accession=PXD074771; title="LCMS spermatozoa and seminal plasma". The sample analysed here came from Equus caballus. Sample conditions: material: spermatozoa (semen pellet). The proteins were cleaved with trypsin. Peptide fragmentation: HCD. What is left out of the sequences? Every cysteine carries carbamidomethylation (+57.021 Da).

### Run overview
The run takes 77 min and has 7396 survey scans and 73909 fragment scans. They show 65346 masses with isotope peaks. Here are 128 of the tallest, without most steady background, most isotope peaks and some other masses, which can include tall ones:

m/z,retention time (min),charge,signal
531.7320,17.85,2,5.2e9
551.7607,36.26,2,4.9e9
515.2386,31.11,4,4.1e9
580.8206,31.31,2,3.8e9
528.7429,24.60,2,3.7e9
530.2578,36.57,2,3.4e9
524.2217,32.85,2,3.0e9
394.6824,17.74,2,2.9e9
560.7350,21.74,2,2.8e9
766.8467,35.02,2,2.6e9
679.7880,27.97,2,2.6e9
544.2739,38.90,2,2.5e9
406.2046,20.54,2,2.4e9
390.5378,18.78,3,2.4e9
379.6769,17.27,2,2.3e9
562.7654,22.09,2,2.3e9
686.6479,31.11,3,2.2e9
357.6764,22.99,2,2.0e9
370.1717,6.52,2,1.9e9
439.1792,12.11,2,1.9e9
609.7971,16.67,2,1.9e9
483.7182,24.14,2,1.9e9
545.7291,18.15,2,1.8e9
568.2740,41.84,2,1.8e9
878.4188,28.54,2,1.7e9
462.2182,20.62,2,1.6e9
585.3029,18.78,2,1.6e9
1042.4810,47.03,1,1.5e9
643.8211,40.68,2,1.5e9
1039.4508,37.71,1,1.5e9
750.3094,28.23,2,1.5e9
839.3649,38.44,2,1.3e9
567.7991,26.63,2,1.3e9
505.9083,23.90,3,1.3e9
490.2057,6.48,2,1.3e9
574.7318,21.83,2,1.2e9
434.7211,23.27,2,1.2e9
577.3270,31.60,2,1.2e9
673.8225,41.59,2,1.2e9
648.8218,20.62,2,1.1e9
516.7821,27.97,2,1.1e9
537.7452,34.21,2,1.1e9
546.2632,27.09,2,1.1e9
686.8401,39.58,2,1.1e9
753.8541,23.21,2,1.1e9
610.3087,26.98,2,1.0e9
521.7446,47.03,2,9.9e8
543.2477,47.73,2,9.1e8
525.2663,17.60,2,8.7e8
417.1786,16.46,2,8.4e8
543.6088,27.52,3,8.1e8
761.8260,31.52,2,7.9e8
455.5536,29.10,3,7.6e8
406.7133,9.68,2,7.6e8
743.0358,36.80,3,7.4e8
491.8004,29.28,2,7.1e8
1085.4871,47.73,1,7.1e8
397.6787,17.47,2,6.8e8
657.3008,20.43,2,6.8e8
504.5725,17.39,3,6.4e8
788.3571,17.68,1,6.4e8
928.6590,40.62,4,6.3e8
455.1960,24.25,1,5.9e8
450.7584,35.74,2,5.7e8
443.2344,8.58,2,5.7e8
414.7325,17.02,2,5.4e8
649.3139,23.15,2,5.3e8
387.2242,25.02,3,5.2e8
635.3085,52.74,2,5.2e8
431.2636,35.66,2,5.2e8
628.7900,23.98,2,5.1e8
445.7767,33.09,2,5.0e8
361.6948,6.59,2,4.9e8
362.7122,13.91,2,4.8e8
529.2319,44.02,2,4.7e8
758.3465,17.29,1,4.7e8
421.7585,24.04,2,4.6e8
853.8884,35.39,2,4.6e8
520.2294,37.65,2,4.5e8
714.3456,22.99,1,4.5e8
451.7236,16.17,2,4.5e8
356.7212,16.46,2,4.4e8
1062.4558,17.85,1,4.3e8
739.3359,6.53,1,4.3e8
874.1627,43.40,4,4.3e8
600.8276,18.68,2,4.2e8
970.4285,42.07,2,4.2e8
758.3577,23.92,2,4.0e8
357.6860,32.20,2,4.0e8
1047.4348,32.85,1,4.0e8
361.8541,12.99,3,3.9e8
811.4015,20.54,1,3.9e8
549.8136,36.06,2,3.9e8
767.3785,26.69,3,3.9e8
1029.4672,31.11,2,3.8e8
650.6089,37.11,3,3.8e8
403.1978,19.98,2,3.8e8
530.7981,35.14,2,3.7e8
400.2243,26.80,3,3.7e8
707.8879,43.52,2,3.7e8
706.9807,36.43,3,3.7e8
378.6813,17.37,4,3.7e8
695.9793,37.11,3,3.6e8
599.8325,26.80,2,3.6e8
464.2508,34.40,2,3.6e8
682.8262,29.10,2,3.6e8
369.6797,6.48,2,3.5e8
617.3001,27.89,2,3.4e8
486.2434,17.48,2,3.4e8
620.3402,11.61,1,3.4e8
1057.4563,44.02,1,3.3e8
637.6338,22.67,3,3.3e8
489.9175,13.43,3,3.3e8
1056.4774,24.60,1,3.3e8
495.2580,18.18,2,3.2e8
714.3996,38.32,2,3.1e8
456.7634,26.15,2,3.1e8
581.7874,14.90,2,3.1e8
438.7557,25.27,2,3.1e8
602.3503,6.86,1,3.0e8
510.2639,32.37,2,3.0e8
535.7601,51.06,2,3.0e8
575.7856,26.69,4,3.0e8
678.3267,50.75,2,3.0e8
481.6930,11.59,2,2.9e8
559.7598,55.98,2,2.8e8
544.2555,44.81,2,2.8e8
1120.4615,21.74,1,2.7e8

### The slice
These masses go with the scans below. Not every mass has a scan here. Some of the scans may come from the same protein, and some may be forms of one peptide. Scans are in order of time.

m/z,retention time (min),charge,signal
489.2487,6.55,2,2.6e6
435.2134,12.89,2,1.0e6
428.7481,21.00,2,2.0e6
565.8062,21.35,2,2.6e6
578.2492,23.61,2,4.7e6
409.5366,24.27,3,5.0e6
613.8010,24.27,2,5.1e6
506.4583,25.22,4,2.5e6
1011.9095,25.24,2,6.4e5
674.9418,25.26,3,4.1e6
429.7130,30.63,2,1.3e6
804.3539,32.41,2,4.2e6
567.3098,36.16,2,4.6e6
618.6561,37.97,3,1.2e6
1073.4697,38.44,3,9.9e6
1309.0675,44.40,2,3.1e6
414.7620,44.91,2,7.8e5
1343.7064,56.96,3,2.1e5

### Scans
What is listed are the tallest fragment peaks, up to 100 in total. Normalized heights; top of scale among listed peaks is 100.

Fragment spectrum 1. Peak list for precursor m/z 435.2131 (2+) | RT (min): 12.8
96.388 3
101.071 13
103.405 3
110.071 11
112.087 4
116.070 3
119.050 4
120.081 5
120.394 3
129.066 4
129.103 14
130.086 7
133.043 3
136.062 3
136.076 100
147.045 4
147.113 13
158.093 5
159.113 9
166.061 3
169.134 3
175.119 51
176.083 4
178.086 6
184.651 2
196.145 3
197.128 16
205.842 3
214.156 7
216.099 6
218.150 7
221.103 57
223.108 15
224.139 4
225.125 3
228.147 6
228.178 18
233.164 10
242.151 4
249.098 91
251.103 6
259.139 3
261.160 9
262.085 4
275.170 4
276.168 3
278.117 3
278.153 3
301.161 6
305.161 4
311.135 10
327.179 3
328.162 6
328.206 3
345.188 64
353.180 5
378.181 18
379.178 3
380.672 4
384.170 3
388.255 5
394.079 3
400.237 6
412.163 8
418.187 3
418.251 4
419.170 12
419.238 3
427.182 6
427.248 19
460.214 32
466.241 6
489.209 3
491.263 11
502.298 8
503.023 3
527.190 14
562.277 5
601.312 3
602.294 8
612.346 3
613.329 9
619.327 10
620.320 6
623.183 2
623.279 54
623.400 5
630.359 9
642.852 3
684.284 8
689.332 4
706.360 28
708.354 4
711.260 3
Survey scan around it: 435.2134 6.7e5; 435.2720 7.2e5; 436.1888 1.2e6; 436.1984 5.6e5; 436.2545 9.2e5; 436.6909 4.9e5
Candidate: YSQICAK
How sure: very strong
Protein: ATP synthase F1 subunit epsilon (A0A9L0RQ79)
Interpreted peaks:
147.113 → y1
218.150 → y2
378.181 → y3
491.263 → y4
619.327 → y5
706.360 → y6
251.103 → b2
129.103 → y1-H2O
130.086 → y1-NH3
602.294 → y5-NH3
689.332 → y6-NH3
223.108 → a2
101.071 → immonium Q
133.043 → immonium C(cam)
136.076 → immonium Y

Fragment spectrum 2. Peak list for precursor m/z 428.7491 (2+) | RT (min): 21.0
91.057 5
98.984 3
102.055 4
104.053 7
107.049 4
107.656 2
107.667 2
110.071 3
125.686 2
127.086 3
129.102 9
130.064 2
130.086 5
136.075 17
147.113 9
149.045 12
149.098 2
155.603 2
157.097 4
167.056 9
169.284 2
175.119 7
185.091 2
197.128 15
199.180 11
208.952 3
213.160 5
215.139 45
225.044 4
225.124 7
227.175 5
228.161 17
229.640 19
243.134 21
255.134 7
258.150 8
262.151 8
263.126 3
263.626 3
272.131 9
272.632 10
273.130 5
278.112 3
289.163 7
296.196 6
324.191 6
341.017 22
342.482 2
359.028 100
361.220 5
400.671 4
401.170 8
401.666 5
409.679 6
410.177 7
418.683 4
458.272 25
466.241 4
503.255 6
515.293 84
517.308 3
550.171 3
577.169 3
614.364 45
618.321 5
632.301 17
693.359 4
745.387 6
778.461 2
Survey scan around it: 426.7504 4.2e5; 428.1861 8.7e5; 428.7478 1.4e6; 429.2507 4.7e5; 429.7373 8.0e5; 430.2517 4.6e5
Candidate: ELVGPVSR
How sure: very strong
Protein: Very long-chain specific acyl-CoA dehydrogenase, mitochondrial (ACADVL, A0A3Q2H2J1)
Interpreted peaks:
175.119 → y1
262.151 → y2
361.220 → y3
458.272 → y4
229.640 → y4(2+)
515.293 → y5
258.150 → y5(2+)
614.364 → y6
243.134 → b2
225.124 → b2-H2O
324.191 → b3-H2O
102.055 → a1
215.139 → a2

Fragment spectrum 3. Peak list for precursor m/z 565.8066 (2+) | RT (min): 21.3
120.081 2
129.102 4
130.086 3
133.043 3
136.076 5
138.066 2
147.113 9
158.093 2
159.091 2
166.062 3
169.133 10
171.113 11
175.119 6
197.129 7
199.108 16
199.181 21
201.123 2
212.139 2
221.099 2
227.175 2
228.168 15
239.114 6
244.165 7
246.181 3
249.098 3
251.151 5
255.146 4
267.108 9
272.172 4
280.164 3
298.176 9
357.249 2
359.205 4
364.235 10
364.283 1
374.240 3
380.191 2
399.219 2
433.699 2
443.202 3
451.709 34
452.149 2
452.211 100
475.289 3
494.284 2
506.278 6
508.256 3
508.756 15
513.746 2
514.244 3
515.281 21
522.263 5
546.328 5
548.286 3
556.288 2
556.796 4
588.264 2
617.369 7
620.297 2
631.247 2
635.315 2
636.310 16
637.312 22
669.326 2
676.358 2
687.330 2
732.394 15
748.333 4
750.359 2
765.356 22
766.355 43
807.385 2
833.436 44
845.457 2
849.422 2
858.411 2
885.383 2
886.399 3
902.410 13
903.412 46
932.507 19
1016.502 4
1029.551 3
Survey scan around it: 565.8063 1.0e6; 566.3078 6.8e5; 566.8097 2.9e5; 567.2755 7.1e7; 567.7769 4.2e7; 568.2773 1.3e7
Candidate: TPVTDAATGAVK
How sure: very strong
Protein: Very long-chain specific acyl-CoA dehydrogenase, mitochondrial (ACADVL, A0A3Q2H2J1)
Interpreted peaks:
147.113 → y1
246.181 → y2
374.240 → y4
475.289 → y5
546.328 → y6
617.369 → y7
732.394 → y8
833.436 → y9
932.507 → y10
1029.551 → y11
515.281 → y11(2+)
199.108 → b2
298.176 → b3
399.219 → b4
514.244 → b5
129.102 → y1-H2O
130.086 → y1-NH3
506.278 → y11-H2O(2+)
280.164 → b3-H2O
171.113 → a2
556.796 → prec-H2O(2+)

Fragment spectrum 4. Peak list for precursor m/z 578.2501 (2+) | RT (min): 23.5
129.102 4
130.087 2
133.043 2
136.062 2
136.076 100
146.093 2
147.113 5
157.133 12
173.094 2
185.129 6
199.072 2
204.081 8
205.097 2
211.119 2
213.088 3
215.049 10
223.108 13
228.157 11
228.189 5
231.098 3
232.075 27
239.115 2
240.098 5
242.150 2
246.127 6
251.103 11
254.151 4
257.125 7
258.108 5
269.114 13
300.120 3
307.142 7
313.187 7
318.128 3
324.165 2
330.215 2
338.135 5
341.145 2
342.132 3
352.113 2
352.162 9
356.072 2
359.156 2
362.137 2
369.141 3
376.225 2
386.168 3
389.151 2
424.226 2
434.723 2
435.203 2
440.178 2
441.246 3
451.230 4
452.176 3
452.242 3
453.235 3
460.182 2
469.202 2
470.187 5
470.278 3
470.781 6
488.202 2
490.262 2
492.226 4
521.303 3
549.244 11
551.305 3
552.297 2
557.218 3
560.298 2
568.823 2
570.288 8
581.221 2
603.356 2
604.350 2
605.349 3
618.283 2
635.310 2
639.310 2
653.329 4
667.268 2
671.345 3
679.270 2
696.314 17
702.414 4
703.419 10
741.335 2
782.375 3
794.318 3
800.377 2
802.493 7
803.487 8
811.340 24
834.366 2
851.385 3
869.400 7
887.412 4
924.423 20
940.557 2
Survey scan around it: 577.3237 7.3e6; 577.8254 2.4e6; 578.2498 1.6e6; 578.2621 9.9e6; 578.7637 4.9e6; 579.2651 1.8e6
Candidate: ACIDFGGQCK
How sure: very strong
Protein: Beta-defensin (A0A3Q2LRA9)
Interpreted peaks:
147.113 → y1
307.142 → y2
435.203 → y3
492.226 → y4
549.244 → y5
696.314 → y6
811.340 → y7
924.423 → y8
232.075 → b2
460.182 → b4
129.102 → y1-H2O
130.087 → y1-NH3
794.318 → y7-NH3
204.081 → a2
389.151 → internal CID
133.043 → immonium C(cam)

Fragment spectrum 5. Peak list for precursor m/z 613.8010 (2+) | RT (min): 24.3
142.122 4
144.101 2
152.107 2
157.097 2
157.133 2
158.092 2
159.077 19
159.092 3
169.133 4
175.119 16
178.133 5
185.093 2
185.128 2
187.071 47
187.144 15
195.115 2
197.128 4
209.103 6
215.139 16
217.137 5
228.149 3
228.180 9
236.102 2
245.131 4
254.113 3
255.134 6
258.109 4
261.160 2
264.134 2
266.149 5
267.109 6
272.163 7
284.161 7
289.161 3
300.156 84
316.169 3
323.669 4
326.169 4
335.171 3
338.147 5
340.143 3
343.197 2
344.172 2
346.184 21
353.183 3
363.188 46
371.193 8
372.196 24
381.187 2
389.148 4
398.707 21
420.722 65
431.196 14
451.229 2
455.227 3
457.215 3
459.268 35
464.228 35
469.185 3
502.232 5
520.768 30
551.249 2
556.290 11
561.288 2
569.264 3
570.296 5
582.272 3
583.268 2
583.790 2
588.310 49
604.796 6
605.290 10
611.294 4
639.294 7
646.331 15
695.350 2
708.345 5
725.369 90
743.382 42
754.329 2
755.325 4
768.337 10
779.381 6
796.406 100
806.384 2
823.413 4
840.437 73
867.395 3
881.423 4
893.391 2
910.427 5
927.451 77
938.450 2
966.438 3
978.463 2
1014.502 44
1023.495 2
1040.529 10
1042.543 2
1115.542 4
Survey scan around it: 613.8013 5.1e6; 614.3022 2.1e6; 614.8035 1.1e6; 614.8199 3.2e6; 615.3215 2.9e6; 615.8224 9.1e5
Candidate: DALMAHELGNR
How sure: very strong
Protein: Delta-aminolevulinic acid dehydratase (ALAD, F6VCE9)
Interpreted peaks:
175.119 → y1
289.161 → y2
346.184 → y3
459.268 → y4
588.310 → y5
725.369 → y6
363.188 → y6(2+)
796.406 → y7
398.707 → y7(2+)
927.451 → y8
464.228 → y8(2+)
1040.529 → y9
520.768 → y9(2+)
556.290 → y10(2+)
187.071 → b2
300.156 → b3
431.196 → b4
502.232 → b5
639.294 → b6
768.337 → b7
881.423 → b8
938.450 → b9
158.092 → y1-NH3
570.296 → y5-H2O
708.345 → y6-NH3
779.381 → y7-NH3
910.427 → y8-NH3
455.227 → y8-H2O(2+)
1023.495 → y9-NH3
159.077 → a2
272.163 → a3
611.294 → a6
604.796 → prec-H2O(2+)
605.290 → prec-NH3(2+)
157.133 → internal AL-CO
185.128 → internal AL
209.103 → internal AH
217.137 → internal LM-CO
245.131 → internal LM
267.109 → internal HE
316.169 → internal ALM
338.147 → internal AHE
340.143 → internal MAH
451.229 → internal AHEL
469.185 → internal MAHE

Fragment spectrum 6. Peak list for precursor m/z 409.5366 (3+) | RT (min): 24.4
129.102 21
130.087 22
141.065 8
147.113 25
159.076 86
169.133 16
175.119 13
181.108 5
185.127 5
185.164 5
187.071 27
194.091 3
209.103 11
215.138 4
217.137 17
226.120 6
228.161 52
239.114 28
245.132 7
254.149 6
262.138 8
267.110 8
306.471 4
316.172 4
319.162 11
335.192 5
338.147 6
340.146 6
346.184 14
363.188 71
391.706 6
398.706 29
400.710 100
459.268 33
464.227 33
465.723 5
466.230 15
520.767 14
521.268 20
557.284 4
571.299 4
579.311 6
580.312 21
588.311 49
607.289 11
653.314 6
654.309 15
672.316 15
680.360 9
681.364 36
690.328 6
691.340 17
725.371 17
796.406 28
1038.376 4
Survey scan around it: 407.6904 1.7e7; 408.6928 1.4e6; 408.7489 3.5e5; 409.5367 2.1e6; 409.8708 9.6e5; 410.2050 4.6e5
The same neutral mass as scan 5, in a different charge state and at about the same time. Shared peaks include scan 5's y4, y5, y6, y6(2+), y7, y7(2+), y8(2+) and y9(2+).
Candidate: DALMAHELGNR
How sure: very strong
Protein: Delta-aminolevulinic acid dehydratase (ALAD, F6VCE9)
Interpreted peaks:
175.119 → y1
346.184 → y3
459.268 → y4
588.311 → y5
725.371 → y6
363.188 → y6(2+)
796.406 → y7
398.706 → y7(2+)
464.227 → y8(2+)
520.767 → y9(2+)
187.071 → b2
159.076 → a2
181.108 → internal AH-CO
185.127 → internal AL
209.103 → internal AH
217.137 → internal LM-CO
239.114 → internal HE-CO
245.132 → internal LM
267.110 → internal HE
338.147 → internal AHE
340.146 → internal MAH

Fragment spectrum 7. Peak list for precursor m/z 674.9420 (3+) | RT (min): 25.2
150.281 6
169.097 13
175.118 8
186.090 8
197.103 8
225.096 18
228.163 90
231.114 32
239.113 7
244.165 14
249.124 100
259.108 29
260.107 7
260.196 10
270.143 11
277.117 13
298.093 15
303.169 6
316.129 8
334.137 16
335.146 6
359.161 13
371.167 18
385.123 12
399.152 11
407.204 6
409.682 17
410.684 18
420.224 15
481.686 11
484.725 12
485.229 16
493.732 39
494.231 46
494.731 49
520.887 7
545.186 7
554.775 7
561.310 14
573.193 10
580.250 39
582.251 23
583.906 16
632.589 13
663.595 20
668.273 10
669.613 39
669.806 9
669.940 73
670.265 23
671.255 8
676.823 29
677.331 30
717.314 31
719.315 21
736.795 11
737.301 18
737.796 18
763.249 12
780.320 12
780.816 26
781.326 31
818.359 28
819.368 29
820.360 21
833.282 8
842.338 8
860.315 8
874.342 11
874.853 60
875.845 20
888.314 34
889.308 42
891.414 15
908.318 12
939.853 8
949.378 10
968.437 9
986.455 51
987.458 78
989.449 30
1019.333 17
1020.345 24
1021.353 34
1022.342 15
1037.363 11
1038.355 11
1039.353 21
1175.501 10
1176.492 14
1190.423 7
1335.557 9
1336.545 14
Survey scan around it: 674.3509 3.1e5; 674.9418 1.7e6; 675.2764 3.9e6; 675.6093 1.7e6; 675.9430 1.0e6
Candidate: EFGMSHCGMPATHCCLK
How sure: very strong
Protein: Beta-defensin (A0A3Q2LRA9)
Interpreted peaks:
260.196 → y2
420.224 → y3
580.250 → y4
717.314 → y5
359.161 → y5(2+)
818.359 → y6
409.682 → y6(2+)
986.455 → y8
493.732 → y8(2+)
277.117 → b2
334.137 → b3
1037.363 → b9
968.437 → y8-H2O
484.725 → y8-H2O(2+)
259.108 → b2-H2O
316.129 → b3-H2O
671.255 → b6-H2O
888.314 → b8-H2O
1019.333 → b9-H2O
249.124 → a2
270.143 → internal PAT
407.204 → internal PATH
494.231 → y8(2+) M+1
494.731 → y8(2+) M+2
819.368 → y6 M+1

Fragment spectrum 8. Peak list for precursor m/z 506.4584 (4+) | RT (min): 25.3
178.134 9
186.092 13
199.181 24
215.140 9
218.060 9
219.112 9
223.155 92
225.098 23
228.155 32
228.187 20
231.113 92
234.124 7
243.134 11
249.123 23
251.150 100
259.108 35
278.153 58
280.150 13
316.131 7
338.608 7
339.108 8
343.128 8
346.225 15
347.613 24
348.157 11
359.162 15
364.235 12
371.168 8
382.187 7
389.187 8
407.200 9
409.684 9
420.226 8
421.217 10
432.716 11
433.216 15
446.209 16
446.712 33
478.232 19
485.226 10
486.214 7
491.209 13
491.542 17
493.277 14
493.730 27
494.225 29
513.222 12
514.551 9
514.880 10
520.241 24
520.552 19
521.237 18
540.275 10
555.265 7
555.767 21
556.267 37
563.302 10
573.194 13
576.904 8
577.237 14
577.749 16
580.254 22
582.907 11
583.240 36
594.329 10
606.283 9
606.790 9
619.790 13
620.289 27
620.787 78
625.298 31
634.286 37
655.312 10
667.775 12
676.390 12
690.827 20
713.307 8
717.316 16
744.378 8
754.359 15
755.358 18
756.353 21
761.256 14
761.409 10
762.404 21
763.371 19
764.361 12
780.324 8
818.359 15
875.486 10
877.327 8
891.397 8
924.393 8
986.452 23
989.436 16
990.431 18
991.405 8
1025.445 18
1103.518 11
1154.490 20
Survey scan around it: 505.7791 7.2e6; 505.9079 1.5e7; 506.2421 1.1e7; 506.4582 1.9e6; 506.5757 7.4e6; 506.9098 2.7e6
Same neutral mass as scan 7, at another charge and at about the same time. Recurring here: that scan's y3, y4, y5, y5(2+), y6, y6(2+), y8 and y8(2+).
Candidate: EFGMSHCGMPATHCCLK
How sure: strong
Protein: Beta-defensin (A0A3Q2LRA9)
Interpreted peaks:
420.226 → y3
580.254 → y4
717.316 → y5
359.162 → y5(2+)
818.359 → y6
409.684 → y6(2+)
986.452 → y8
493.730 → y8(2+)
667.775 → y11(2+)
491.209 → y12(3+)
582.907 → y15(3+)
259.108 → b2-H2O
316.131 → b3-H2O
249.123 → a2
491.542 → y12(3+) M+1

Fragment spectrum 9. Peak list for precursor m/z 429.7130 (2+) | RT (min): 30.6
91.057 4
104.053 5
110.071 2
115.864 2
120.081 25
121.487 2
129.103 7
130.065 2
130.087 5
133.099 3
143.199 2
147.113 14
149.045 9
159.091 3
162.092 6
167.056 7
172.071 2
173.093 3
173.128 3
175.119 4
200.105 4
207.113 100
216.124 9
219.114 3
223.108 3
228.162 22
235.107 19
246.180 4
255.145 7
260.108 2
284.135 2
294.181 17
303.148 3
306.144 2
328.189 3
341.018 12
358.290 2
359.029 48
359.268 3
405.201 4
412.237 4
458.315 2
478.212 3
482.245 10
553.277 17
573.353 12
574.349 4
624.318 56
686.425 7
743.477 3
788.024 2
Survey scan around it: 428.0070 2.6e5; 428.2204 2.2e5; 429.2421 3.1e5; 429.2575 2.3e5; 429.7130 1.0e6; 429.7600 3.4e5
Candidate: SFAAGMFK
How sure: very strong
Protein: Very long-chain specific acyl-CoA dehydrogenase, mitochondrial (ACADVL, A0A3Q2H2J1)
Interpreted peaks:
147.113 → y1
294.181 → y2
482.245 → y4
553.277 → y5
624.318 → y6
235.107 → b2
306.144 → b3
129.103 → y1-H2O
130.087 → y1-NH3
207.113 → a2
200.105 → internal AAG
219.114 → internal FA
260.108 → internal AGM
104.053 → immonium M
120.081 → immonium F

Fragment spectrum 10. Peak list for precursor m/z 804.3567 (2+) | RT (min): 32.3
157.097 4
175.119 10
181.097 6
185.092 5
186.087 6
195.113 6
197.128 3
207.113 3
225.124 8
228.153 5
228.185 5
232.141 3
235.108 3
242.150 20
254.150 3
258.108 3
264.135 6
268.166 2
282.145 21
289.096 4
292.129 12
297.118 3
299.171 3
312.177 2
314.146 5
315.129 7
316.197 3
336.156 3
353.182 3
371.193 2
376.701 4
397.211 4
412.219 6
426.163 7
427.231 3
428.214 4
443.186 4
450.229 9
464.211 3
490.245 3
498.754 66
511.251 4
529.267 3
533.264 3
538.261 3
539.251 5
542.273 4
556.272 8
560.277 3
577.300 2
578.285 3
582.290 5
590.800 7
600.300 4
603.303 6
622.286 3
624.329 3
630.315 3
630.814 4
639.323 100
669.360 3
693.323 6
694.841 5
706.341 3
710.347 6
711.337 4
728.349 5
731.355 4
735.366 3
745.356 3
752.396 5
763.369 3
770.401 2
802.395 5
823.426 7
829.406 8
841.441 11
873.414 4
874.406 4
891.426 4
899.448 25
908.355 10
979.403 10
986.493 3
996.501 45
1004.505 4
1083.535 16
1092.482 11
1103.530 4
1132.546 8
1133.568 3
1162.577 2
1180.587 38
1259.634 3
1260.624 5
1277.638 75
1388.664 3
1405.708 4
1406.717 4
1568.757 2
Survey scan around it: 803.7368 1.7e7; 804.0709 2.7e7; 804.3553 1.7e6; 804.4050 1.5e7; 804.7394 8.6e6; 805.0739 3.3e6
Candidate: AGCQVIAPSDMMDGR
How sure: strong
Protein: Delta-aminolevulinic acid dehydratase (ALAD, F6VCE9)
Interpreted peaks:
175.119 → y1
232.141 → y2
908.355 → y8
979.403 → y9
1092.482 → y10
289.096 → b3
Probably co-isolated: IQGQELTAYQPPSPPAQSGFHR/3 at m/z 803.74, with b2 242.150, b3 299.171, y2 312.177, b4 427.231, b5 556.272, y5 603.303, b6 669.360, y6 731.355, b7 770.401, y7 802.395, b8 841.441, y8 899.448, y9 996.501, b9 1004.505, y10 1083.535, y11 1180.587, y12 1277.638, y14 1568.757

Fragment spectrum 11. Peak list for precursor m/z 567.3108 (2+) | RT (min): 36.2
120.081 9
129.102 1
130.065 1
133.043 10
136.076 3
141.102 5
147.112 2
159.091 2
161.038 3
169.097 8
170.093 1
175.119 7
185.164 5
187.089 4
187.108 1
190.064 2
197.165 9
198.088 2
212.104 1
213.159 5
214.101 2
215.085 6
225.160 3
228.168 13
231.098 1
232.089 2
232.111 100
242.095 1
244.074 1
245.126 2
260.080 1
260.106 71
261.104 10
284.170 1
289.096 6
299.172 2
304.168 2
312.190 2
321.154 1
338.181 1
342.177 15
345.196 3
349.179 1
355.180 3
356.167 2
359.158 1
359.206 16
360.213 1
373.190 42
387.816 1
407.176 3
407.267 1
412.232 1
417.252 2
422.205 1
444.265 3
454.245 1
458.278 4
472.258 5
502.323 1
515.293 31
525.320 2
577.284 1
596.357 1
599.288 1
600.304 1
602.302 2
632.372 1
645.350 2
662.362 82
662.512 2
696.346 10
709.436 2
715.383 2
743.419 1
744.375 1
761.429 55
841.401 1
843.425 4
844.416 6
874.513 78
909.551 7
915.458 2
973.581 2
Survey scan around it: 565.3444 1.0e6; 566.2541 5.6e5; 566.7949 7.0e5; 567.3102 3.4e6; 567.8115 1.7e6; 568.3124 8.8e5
Candidate: CVLVFGVPSR
How sure: very strong
Protein: Delta-aminolevulinic acid dehydratase (ALAD, F6VCE9)
Interpreted peaks:
175.119 → y1
359.206 → y3
515.293 → y5
662.362 → y6
761.429 → y7
874.513 → y8
973.581 → y9
260.106 → b2
373.190 → b3
472.258 → b4
245.126 → y2-NH3
342.177 → y3-NH3
743.419 → y7-H2O
242.095 → b2-H2O
355.180 → b3-H2O
454.245 → b4-H2O
133.043 → a1
232.111 → a2
345.196 → a3
444.265 → a4
185.164 → internal VL-CO
213.159 → internal VL
304.168 → internal VFG
417.252 → internal LVFG
120.081 → immonium F

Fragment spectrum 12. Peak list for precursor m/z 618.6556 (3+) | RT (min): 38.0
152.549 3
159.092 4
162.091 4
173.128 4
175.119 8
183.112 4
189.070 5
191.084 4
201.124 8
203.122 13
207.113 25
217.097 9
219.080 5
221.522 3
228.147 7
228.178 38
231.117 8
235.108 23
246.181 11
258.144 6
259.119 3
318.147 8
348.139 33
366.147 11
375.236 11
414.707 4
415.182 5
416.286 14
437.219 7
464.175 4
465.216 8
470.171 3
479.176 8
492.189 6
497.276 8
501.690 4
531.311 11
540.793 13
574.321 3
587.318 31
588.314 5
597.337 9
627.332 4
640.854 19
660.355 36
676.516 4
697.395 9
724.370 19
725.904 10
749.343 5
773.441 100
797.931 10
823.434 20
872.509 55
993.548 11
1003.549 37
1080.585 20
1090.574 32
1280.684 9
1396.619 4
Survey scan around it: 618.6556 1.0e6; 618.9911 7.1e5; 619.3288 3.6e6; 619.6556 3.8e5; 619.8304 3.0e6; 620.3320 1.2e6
Candidate: AGMGSGLSLSGIVHPDLSR
How sure: very strong
Protein: Very long-chain specific acyl-CoA dehydrogenase, mitochondrial (ACADVL, A0A3Q2H2J1)
Interpreted peaks:
175.119 → y1
375.236 → y3
587.318 → y5
724.370 → y6
823.434 → y7
993.548 → y9
497.276 → y9(2+)
1080.585 → y10
540.793 → y10(2+)
597.337 → y11(2+)
1280.684 → y12
640.854 → y12(2+)
697.395 → y13(2+)
725.904 → y14(2+)
797.931 → y16(2+)
258.144 → internal SGL

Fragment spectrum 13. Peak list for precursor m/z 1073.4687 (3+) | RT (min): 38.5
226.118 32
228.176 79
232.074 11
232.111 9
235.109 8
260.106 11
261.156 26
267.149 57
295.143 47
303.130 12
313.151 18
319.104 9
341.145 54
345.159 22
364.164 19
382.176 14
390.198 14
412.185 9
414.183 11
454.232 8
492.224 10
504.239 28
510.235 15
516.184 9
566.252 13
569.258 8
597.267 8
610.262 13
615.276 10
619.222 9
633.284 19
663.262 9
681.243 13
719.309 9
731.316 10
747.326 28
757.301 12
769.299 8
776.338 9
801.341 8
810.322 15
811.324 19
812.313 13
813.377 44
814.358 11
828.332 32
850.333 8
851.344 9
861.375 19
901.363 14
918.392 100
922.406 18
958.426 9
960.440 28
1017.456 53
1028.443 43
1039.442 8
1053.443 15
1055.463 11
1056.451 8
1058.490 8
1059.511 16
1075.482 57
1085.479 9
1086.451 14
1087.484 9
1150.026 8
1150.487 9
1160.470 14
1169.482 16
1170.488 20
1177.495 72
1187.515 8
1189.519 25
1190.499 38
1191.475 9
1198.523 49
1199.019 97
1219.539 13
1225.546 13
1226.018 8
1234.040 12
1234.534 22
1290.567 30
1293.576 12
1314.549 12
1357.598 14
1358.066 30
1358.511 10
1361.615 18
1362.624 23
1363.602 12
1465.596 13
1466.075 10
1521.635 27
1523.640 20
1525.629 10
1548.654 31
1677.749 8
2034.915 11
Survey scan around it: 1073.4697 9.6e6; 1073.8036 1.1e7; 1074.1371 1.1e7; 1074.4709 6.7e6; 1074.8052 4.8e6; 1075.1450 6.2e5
Candidate: no confident match

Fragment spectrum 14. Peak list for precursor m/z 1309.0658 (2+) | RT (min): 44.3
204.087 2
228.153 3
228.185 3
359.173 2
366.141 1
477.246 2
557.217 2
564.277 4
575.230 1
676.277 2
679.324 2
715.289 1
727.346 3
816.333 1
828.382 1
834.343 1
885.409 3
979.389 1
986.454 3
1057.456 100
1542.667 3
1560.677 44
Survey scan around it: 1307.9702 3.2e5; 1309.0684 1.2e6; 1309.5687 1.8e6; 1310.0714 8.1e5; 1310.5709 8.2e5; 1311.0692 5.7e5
Candidate: none found

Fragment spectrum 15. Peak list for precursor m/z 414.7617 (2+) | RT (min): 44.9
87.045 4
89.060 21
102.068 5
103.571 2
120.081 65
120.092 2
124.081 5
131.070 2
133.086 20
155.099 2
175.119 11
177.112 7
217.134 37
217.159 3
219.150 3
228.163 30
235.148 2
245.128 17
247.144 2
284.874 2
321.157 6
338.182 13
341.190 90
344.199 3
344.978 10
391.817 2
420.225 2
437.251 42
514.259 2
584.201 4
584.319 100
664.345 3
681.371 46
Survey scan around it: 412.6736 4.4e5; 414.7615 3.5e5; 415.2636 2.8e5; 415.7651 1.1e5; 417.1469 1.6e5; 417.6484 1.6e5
Candidate: no confident match

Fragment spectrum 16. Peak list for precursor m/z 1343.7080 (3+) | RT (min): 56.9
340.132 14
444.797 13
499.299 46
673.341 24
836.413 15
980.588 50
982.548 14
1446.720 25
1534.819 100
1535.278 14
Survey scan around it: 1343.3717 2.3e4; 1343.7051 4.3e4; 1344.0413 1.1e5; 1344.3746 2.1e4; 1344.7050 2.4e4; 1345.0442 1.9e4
Candidate: TWQAATTTLSASNLIYPIFVTDVPDDVQPIASLPGVAR isolated at M+1
How sure: weak
Protein: Delta-aminolevulinic acid dehydratase (ALAD, F6VCE9), if the peptide is right
Interpreted peaks:
499.299 → y5
980.588 → y10
1534.819 → y15
1446.720 → b14

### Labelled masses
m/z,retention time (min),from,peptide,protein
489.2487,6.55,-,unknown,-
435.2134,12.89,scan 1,YSQICAK,ATP synthase F1 subunit epsilon (A0A9L0RQ79)
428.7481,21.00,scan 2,ELVGPVSR,ACADVL
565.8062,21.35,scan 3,TPVTDAATGAVK,ACADVL
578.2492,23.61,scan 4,ACIDFGGQCK,Beta-defensin (A0A3Q2LRA9)
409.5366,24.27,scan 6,DALMAHELGNR,ALAD
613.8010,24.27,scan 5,DALMAHELGNR,ALAD
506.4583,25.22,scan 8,EFGMSHCGMPATHCCLK,Beta-defensin (A0A3Q2LRA9)
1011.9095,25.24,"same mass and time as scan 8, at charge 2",EFGMSHCGMPATHCCLK,Beta-defensin (A0A3Q2LRA9)
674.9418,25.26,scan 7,EFGMSHCGMPATHCCLK,Beta-defensin (A0A3Q2LRA9)
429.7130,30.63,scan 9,SFAAGMFK,ACADVL
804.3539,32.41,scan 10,AGCQVIAPSDMMDGR,ALAD
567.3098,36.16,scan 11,CVLVFGVPSR,ALAD
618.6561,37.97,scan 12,AGMGSGLSLSGIVHPDLSR,ACADVL
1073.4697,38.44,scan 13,unknown,-
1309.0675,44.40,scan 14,unknown,-
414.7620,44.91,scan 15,unknown,-
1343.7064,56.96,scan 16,TWQAATTTLSASNLIYPIFVTDVPDDVQPIASLPGVAR isolated at M+1 (uncertain),"ALAD, if the peptide is right"

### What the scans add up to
- Scans 2, 3, 9 and 12: 4 peptides of Very long-chain specific acyl-CoA dehydrogenase, mitochondrial (ACADVL, A0A3Q2H2J1). These scans cover residues 72-79, 104-111, 265-276 and 601-619 of its 743 residues.
- Scans 4, 7 and 8: 2 peptides of Beta-defensin (A0A3Q2LRA9). These scans cover residues 65-74 and 81-97 of its 103 residues.
- Scans 5, 6, 10 and 11: 3 peptides of Delta-aminolevulinic acid dehydratase (ALAD, F6VCE9). These scans cover residues 111-120, 196-210 and 216-226 of its 365 residues. Scan 16 may belong here too.